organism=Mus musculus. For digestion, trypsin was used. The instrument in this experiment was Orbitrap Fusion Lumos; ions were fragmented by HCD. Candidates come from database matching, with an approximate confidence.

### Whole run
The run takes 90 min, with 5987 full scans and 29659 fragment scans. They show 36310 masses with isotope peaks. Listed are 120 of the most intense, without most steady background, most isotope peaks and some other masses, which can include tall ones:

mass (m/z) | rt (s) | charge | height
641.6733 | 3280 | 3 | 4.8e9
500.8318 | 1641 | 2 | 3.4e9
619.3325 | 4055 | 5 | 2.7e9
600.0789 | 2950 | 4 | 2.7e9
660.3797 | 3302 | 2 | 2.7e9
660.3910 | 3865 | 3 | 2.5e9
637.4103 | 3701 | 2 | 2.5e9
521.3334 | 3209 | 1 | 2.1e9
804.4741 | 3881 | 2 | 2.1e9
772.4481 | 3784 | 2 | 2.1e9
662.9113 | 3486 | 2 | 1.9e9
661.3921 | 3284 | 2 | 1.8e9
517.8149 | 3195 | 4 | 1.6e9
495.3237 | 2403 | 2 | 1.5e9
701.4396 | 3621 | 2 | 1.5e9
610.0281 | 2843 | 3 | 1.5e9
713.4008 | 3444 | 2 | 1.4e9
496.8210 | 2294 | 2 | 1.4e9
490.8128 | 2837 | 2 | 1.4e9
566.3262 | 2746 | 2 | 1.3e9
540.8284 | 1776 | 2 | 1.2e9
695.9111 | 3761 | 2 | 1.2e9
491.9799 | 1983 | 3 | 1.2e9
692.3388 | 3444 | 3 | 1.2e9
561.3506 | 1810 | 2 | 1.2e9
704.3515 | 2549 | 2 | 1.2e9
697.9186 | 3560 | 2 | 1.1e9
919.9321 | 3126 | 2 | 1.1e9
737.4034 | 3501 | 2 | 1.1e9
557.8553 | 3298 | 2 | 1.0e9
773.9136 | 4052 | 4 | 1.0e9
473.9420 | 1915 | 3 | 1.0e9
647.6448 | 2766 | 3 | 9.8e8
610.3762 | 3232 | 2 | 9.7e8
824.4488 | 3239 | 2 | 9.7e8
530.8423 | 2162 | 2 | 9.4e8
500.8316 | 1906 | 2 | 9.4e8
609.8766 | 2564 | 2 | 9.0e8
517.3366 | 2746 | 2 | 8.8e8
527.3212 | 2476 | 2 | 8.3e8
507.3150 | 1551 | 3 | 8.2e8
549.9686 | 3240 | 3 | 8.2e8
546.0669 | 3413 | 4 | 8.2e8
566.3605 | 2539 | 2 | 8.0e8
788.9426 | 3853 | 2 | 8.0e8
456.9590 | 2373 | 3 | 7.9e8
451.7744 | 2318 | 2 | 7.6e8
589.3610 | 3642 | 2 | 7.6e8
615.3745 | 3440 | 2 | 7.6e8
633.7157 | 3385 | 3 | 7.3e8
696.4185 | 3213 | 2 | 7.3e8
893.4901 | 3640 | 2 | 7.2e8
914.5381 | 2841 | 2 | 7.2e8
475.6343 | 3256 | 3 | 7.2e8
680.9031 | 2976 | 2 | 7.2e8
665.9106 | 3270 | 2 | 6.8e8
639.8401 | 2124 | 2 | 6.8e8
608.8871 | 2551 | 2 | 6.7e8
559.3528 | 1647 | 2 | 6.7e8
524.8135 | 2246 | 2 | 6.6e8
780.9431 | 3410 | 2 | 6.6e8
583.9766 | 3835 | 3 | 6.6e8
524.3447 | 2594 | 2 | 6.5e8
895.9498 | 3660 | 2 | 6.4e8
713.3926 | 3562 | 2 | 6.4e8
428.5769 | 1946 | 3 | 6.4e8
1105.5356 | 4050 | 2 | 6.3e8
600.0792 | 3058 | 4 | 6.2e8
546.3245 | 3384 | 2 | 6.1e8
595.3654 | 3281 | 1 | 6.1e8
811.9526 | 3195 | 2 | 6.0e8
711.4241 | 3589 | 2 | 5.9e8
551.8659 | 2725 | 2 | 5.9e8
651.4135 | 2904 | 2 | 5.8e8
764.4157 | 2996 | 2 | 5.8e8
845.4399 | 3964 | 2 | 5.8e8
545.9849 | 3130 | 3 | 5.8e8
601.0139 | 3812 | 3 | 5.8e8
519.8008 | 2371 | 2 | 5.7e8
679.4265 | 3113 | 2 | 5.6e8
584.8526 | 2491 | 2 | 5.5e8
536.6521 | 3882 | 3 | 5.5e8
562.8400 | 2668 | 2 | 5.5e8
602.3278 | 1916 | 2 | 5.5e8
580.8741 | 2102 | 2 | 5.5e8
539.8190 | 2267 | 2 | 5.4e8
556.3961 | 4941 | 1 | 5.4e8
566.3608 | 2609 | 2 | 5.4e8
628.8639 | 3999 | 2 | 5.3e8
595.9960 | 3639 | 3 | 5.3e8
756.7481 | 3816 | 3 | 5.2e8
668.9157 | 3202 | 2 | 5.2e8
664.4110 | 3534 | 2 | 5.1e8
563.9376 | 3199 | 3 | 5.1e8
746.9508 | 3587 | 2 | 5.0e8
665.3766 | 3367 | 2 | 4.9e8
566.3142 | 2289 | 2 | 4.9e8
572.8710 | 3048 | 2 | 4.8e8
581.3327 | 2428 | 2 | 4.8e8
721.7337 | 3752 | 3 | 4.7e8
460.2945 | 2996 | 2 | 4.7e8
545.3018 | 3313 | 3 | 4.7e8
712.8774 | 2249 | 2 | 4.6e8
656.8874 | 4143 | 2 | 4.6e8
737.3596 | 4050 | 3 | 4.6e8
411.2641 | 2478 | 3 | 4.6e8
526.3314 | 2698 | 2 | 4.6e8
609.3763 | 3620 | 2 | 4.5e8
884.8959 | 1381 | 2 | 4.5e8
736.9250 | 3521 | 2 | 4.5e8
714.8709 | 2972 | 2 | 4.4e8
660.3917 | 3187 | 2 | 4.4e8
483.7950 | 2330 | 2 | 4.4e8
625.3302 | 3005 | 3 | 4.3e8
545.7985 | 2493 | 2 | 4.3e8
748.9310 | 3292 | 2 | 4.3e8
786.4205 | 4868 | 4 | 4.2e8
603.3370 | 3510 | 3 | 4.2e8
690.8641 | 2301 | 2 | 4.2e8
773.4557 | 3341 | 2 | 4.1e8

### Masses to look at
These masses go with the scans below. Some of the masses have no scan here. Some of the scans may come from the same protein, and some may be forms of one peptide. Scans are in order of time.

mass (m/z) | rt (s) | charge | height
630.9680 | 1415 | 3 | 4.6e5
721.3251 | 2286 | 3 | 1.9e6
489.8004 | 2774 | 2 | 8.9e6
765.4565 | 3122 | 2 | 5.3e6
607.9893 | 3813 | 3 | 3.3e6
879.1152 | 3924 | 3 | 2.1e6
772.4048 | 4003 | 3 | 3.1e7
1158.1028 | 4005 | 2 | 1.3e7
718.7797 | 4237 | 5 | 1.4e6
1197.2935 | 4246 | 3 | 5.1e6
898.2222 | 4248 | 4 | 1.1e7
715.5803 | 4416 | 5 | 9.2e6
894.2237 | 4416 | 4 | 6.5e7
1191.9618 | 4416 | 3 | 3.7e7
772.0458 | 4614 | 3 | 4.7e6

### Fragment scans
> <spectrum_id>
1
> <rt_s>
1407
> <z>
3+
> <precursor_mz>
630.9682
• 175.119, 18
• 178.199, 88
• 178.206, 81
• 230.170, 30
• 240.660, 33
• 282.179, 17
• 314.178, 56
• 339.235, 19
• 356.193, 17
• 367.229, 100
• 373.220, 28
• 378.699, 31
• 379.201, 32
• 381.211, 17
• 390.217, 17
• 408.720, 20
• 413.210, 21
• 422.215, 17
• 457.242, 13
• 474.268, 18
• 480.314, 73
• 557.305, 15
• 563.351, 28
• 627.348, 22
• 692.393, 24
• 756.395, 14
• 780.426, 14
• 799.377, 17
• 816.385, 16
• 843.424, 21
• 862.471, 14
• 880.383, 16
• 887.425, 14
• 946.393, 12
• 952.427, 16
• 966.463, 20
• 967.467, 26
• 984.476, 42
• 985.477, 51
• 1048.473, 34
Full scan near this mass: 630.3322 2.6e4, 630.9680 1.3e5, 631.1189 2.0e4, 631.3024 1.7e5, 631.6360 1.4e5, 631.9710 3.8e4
Labelled peaks: y1 at 175.12, tag ion at 230.17, b2 2+ at 240.66, b3 2+ at 314.18, a1 at 339.24, y3-NH3 at 356.19, b1 at 367.23, y3 at 373.22, b4 2+ at 378.70, b5-H2O 2+ at 413.21, b5 2+ at 422.22, y4-NH3 at 457.24, y4 at 474.27, b2 at 480.31, b3-CH4SO at 563.35, b3 at 627.35, b4-CH4SO at 692.39, b4 at 756.40, b5 at 843.42, y7 at 880.38, y9 at 1048.47
Proposed sequence: [TMT6plex]-HLM[Oxidation]ESPANEM[Dioxidation]TPTR (0.85); anything else (0.15)
Source protein: Cytosol aminopeptidase (Lap3, Q9CPY7)

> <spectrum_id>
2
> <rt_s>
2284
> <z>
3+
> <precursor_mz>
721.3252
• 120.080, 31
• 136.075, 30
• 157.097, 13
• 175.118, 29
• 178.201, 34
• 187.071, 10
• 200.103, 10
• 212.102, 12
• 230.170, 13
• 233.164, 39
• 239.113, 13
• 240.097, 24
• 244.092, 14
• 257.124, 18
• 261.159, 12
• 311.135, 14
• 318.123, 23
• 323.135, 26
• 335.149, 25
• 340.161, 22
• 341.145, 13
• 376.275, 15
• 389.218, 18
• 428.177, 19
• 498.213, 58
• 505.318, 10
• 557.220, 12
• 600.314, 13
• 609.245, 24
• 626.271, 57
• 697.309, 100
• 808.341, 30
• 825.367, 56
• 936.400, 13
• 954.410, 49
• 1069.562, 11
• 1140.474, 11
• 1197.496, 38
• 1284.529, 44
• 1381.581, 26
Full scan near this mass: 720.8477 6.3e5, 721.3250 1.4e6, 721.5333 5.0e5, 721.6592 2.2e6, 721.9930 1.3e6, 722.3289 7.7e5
Labelled peaks: imm F at 120.08, imm Y at 136.08, y1 at 175.12, internal GE at 187.07, internal QA at 200.10, a2 at 233.16, internal GGE at 244.09, internal QQ at 257.12, b2 at 261.16, y2-NH3 at 318.12, y2 at 335.15, b3 at 389.22, internal PSGGE at 428.18, y3 at 498.21, internal PSGGEE at 557.22, b5-H2O at 600.31, y4-NH3 at 609.25, y4 at 626.27, y5 at 697.31, y6-NH3 at 808.34, y6 at 825.37, y7-H2O at 936.40, y7 at 954.41, y9 at 1140.47, y10 at 1197.50, y11 at 1284.53, y12 at 1381.58
Proposed sequence: FIQQTYPSGGEEQAQYC[Carbamidomethyl]R (0.99)
Source protein: Programmed cell death 6-interacting protein (Pdcd6ip, Q9WU78)

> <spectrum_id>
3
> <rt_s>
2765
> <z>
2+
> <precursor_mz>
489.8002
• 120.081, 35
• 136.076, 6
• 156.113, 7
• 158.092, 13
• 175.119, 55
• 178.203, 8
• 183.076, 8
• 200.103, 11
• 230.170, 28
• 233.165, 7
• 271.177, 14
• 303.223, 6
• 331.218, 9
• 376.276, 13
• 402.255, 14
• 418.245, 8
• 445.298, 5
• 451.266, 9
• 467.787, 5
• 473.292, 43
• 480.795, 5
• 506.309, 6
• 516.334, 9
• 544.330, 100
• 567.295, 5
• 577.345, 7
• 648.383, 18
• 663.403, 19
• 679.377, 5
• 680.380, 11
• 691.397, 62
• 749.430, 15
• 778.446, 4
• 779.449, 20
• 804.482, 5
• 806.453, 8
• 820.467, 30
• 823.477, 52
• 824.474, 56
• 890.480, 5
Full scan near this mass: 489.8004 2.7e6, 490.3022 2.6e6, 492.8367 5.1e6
Labelled peaks: imm F at 120.08, y1-NH3 at 158.09, y1 at 175.12, tag ion at 230.17, y2-NH3 at 271.18, a1 at 303.22, b1 at 331.22, b2 at 402.26, y3-NH3 at 418.25, a3 at 445.30, b3 at 473.29, precursor-H2O 2+ at 480.80, y4 at 506.31, a4 at 516.33, b4 at 544.33, y5 at 577.35, y6 at 648.38, a5 at 663.40, b5 at 691.40, b6 at 804.48
Proposed sequence: [TMT6plex]-TAAAFLR (0.99)
Source protein: Cytosol aminopeptidase (Lap3, Q9CPY7)

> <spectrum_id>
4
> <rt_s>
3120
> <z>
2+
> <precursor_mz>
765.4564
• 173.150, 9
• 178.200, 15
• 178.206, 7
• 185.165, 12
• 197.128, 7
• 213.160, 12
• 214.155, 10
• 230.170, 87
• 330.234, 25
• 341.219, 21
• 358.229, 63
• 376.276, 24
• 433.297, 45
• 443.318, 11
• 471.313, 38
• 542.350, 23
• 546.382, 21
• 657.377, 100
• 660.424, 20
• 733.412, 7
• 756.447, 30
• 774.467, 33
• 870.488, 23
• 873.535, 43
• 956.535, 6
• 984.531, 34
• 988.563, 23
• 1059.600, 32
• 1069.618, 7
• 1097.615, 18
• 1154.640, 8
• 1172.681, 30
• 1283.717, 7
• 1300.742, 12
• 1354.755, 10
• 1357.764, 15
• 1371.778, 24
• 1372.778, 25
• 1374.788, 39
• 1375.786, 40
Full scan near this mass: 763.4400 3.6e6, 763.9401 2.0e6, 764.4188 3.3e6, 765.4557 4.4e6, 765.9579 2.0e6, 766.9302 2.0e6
Labelled peaks: tag ion at 230.17, a1 at 330.23, b1 at 358.23, y1 at 376.28, y2 at 433.30, a2 at 443.32, b2 at 471.31, b3 at 542.35, y3 at 546.38, b4 at 657.38, y4 at 660.42, b5 at 756.45, y5 at 774.47, b6 at 870.49, y6 at 873.54, a7 at 956.54, b7 at 984.53, y7 at 988.56, y8 at 1059.60, a8 at 1069.62, b8 at 1097.62, b9 at 1154.64, y9 at 1172.68
Proposed sequence: [TMT6plex]-QLADVNNLGK[TMT6plex] (0.99)
Source protein: Cytosol aminopeptidase (Lap3, Q9CPY7)

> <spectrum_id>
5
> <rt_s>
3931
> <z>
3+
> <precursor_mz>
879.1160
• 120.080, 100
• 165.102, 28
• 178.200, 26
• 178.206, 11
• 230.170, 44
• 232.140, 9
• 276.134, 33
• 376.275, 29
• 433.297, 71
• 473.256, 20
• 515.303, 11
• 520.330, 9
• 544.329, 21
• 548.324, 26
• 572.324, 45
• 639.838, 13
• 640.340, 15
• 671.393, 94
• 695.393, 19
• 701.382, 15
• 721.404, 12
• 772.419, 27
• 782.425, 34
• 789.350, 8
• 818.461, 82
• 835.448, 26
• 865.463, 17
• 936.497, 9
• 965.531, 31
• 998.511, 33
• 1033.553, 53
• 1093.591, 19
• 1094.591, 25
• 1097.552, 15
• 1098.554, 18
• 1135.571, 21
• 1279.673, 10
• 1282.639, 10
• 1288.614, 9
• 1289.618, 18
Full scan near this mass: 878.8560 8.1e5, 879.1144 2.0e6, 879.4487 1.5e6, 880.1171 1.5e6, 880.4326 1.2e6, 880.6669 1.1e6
Labelled peaks: imm F at 120.08, tag ion at 230.17, internal FQ at 276.13, y1 at 376.28, y2 at 433.30, b2 at 473.26, a3 at 544.33, y3 at 548.32, b3 at 572.32, b4 at 671.39, y4 at 695.39, y5 at 782.43, b5 at 818.46, y6-CH4SO at 865.46, y7-CH4SO at 936.50, b6 at 965.53, y8-CH4SO at 1033.55, b7 at 1093.59, b7 M+1 at 1094.59, y8 at 1097.55, y8 M+1 at 1098.55
Proposed sequence: [TMT6plex]-ENVVFFQQGM[Oxidation]LPAM[Oxidation]SFDGK[TMT6plex] (0.99)
Source protein: UDP-N-acetylhexosamine pyrophosphorylase (Uap1, Q91YN5)

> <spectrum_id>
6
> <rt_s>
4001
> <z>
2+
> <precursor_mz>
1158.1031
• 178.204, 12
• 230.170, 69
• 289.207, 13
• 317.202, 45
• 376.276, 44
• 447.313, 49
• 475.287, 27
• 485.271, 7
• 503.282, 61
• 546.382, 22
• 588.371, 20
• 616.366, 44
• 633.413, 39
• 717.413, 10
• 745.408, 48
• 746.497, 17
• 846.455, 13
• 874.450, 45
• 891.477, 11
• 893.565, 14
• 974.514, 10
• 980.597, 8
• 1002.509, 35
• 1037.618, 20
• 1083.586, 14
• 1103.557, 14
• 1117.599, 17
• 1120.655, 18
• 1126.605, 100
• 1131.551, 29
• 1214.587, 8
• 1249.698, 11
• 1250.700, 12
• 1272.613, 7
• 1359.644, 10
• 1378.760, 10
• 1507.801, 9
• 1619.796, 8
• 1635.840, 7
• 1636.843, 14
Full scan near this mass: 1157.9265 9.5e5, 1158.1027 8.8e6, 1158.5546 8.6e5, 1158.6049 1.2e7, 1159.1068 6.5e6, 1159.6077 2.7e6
Labelled peaks: tag ion at 230.17, a1 at 289.21, b1 at 317.20, y1 at 376.28, y2 at 447.31, a2 at 475.29, b2-H2O at 485.27, b2 at 503.28, y3 at 546.38, a3 at 588.37, b3 at 616.37, y4 at 633.41, a4 at 717.41, b4 at 745.41, y5 at 746.50, a5 at 846.46, b5 at 874.45, y6 at 893.57, a6 at 974.51, y7 at 980.60, b6 at 1002.51, y8 at 1037.62, a7 at 1103.56, y9-CH4SO at 1120.66, b7 at 1131.55, b8-CH4SO at 1214.59, y10-CH4SO at 1249.70, y10-CH4SO M+1 at 1250.70, y13-CH4SO at 1635.84
Proposed sequence: [TMT6plex]-SWIEEQEM[Oxidation]GSFLSVAK[TMT6plex] (0.99)
Source protein: Cytosol aminopeptidase (Lap3, Q9CPY7)

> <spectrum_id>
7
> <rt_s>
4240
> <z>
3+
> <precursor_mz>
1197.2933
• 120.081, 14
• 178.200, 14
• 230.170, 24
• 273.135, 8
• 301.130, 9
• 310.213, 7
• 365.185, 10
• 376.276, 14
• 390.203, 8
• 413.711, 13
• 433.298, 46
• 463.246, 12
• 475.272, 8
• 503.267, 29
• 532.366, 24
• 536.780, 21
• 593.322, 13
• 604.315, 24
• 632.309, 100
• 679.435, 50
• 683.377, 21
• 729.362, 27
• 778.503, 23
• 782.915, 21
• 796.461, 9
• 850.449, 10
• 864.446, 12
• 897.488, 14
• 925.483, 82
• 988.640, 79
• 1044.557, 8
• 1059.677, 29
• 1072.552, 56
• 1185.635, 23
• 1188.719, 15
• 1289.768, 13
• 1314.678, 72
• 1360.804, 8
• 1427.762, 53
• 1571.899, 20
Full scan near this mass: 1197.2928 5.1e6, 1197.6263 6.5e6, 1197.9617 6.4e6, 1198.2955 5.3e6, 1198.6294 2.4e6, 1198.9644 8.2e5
Labelled peaks: imm F at 120.08, tag ion at 230.17, internal HY-CO at 273.14, internal HY at 301.13, internal PLV at 310.21, y1 at 376.28, internal FLE at 390.20, y2 at 433.30, a3 at 475.27, b3 at 503.27, y3 at 532.37, a4 at 604.32, b4 at 632.31, y4 at 679.44, internal PPVFLE at 683.38, b5 at 729.36, y5 at 778.50, b12 2+ at 782.92, b13 2+ at 864.45, a7 at 897.49, b7 at 925.48, y7 at 988.64, a8 at 1044.56, y8 at 1059.68, b8 at 1072.55, b9 at 1185.64, y9 at 1188.72, y10 at 1289.77, b10 at 1314.68, y11 at 1360.80, b11 at 1427.76, y13 at 1571.90
Proposed sequence: [TMT6plex]-GSEEPPVFLEIHYM[Oxidation]GSPNATEAPLVFVGK[TMT6plex] (0.99)
Source protein: Cytosol aminopeptidase (Lap3, Q9CPY7)

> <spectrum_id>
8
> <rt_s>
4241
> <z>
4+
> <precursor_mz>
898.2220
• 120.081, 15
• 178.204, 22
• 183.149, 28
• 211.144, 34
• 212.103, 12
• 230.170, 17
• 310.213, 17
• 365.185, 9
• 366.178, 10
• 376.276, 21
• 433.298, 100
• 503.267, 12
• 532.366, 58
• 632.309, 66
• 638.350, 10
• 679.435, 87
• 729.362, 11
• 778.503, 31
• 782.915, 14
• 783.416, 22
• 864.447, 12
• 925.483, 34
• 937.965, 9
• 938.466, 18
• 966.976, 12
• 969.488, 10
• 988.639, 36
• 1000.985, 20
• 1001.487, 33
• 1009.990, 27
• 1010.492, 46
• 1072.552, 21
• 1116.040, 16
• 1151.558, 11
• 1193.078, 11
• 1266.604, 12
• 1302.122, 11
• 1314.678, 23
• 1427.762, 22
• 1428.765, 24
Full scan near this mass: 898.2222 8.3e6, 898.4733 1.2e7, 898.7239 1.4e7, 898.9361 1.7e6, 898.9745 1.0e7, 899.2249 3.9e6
Same neutral mass as scan 7, in a different charge state and at about the same time. Recurring here: scan 7's b12 2+, b13 2+, y1, y2, y3, y4, y5 and y7.
Labelled peaks: imm F at 120.08, internal PL-CO at 183.15, internal PL at 211.14, internal PN at 212.10, tag ion at 230.17, internal PLV at 310.21, y1 at 376.28, y2 at 433.30, b3 at 503.27, y3 at 532.37, b4 at 632.31, y4 at 679.44, b5 at 729.36, y5 at 778.50, b12 2+ at 782.92, b12 2+ M+1 at 783.42, b13 2+ at 864.45, b7 at 925.48, b14 2+ at 937.97, b14 2+ M+1 at 938.47, y7 at 988.64, b16-H2O 2+ at 1000.99, b16-H2O 2+ M+1 at 1001.49, b16 2+ at 1009.99, b16 2+ M+1 at 1010.49, b8 at 1072.55, b20-NH3 2+ at 1193.08, b10 at 1314.68, b11 at 1427.76, b11 M+1 at 1428.77
Proposed sequence: [TMT6plex]-GSEEPPVFLEIHYM[Oxidation]GSPNATEAPLVFVGK[TMT6plex] (0.99)
Source protein: Cytosol aminopeptidase (Lap3, Q9CPY7)

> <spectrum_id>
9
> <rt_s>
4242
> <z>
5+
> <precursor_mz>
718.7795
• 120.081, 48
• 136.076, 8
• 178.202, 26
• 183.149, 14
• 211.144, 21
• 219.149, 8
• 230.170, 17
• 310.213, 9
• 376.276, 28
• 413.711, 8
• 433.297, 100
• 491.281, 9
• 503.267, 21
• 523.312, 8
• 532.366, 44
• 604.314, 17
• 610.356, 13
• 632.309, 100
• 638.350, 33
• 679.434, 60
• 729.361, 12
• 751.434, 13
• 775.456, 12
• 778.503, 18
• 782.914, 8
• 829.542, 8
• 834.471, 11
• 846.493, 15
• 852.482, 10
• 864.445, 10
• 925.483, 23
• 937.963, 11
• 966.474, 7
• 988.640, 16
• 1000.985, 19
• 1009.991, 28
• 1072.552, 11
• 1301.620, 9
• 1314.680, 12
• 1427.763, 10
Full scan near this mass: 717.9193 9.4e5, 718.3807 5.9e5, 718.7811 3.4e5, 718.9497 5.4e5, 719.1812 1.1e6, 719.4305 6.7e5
The same neutral mass as scan 8, at another charge and at about the same time. Shared peaks include that scan's b14 2+, b16 2+, y1, y2, y3, y4, y5 and y7.
Labelled peaks: imm F at 120.08, imm Y at 136.08, internal PL-CO at 183.15, internal PL at 211.14, tag ion at 230.17, internal PLV at 310.21, y1 at 376.28, y2 at 433.30, b3 at 503.27, y3 at 532.37, a4 at 604.31, b4 at 632.31, y4 at 679.43, b5 at 729.36, y5 at 778.50, b12 2+ at 782.91, b13 2+ at 864.45, b7 at 925.48, b14 2+ at 937.96, b15 2+ at 966.47, y7 at 988.64, b16-H2O 2+ at 1000.99, b16 2+ at 1009.99, b8 at 1072.55, b22 2+ at 1301.62, b10 at 1314.68, b11 at 1427.76
Proposed sequence: [TMT6plex]-GSEEPPVFLEIHYM[Oxidation]GSPNATEAPLVFVGK[TMT6plex] (0.99)
Source protein: Cytosol aminopeptidase (Lap3, Q9CPY7)

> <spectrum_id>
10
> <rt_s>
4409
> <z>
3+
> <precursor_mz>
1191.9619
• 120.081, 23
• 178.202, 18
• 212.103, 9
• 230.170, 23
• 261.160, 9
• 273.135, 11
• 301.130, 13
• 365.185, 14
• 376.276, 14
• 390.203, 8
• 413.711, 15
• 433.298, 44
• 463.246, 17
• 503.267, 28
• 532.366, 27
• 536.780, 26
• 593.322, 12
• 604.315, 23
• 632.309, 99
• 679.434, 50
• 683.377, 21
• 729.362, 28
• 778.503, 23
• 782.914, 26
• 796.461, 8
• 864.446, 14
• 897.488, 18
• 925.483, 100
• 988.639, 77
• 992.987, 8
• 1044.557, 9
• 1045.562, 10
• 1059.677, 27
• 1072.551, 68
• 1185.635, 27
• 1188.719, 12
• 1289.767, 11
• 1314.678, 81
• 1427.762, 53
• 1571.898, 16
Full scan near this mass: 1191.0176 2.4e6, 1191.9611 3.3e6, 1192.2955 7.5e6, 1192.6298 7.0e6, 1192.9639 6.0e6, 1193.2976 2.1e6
Against scan 7, this peptide measures about 15.99 Da lighter. The peaks in common include scan 7's y3, y4, y5, y7, y8, y9, y10 and y13.
Labelled peaks: imm F at 120.08, internal PN at 212.10, tag ion at 230.17, internal FL at 261.16, internal HY-CO at 273.14, internal HY at 301.13, y1 at 376.28, internal FLE at 390.20, y2 at 433.30, b3 at 503.27, y3 at 532.37, a4 at 604.32, b4 at 632.31, y4 at 679.43, internal PPVFLE at 683.38, b5 at 729.36, y5 at 778.50, b12 2+ at 782.91, b13 2+ at 864.45, a7 at 897.49, b7 at 925.48, y7 at 988.64, b16-H2O 2+ at 992.99, a8 at 1044.56, a8 M+1 at 1045.56, y8 at 1059.68, b8 at 1072.55, b9 at 1185.64, y9 at 1188.72, y10 at 1289.77, b10 at 1314.68, b11 at 1427.76, y13 at 1571.90
Proposed sequence: [TMT6plex]-GSEEPPVFLEIHYMGSPNATEAPLVFVGK[TMT6plex] (0.99)
Source protein: Cytosol aminopeptidase (Lap3, Q9CPY7)

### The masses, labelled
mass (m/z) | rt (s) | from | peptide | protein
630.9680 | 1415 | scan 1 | [TMT6plex]-HLM[Oxidation]ESPANEM[Dioxidation]TPTR | Lap3
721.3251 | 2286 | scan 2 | FIQQTYPSGGEEQAQYC[Carbamidomethyl]R | Pdcd6ip
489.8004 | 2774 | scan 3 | [TMT6plex]-TAAAFLR | Lap3
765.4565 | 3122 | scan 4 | [TMT6plex]-QLADVNNLGK[TMT6plex] | Lap3
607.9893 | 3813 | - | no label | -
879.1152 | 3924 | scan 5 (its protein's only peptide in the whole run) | [TMT6plex]-ENVVFFQQGM[Oxidation]LPAM[Oxidation]SFDGK[TMT6plex] | Uap1 (rests on one peptide)
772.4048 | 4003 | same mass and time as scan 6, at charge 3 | [TMT6plex]-SWIEEQEM[Oxidation]GSFLSVAK[TMT6plex] | Lap3
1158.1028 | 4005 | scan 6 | [TMT6plex]-SWIEEQEM[Oxidation]GSFLSVAK[TMT6plex] | Lap3
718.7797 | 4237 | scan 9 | [TMT6plex]-GSEEPPVFLEIHYM[Oxidation]GSPNATEAPLVFVGK[TMT6plex] | Lap3
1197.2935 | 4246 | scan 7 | [TMT6plex]-GSEEPPVFLEIHYM[Oxidation]GSPNATEAPLVFVGK[TMT6plex] | Lap3
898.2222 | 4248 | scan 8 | [TMT6plex]-GSEEPPVFLEIHYM[Oxidation]GSPNATEAPLVFVGK[TMT6plex] | Lap3
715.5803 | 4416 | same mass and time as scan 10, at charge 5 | [TMT6plex]-GSEEPPVFLEIHYMGSPNATEAPLVFVGK[TMT6plex] | Lap3
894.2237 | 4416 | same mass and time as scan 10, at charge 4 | [TMT6plex]-GSEEPPVFLEIHYMGSPNATEAPLVFVGK[TMT6plex] | Lap3
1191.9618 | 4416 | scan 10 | [TMT6plex]-GSEEPPVFLEIHYMGSPNATEAPLVFVGK[TMT6plex] | Lap3
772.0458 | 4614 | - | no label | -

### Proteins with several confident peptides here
- Scans 1, 3, 4, 6, 7, 8, 9 and 10: 5 peptides of Cytosol aminopeptidase (Lap3, Q9CPY7). These scans cover residues 201-214, 238-282, 446-455 and 463-469 of its 519 residues.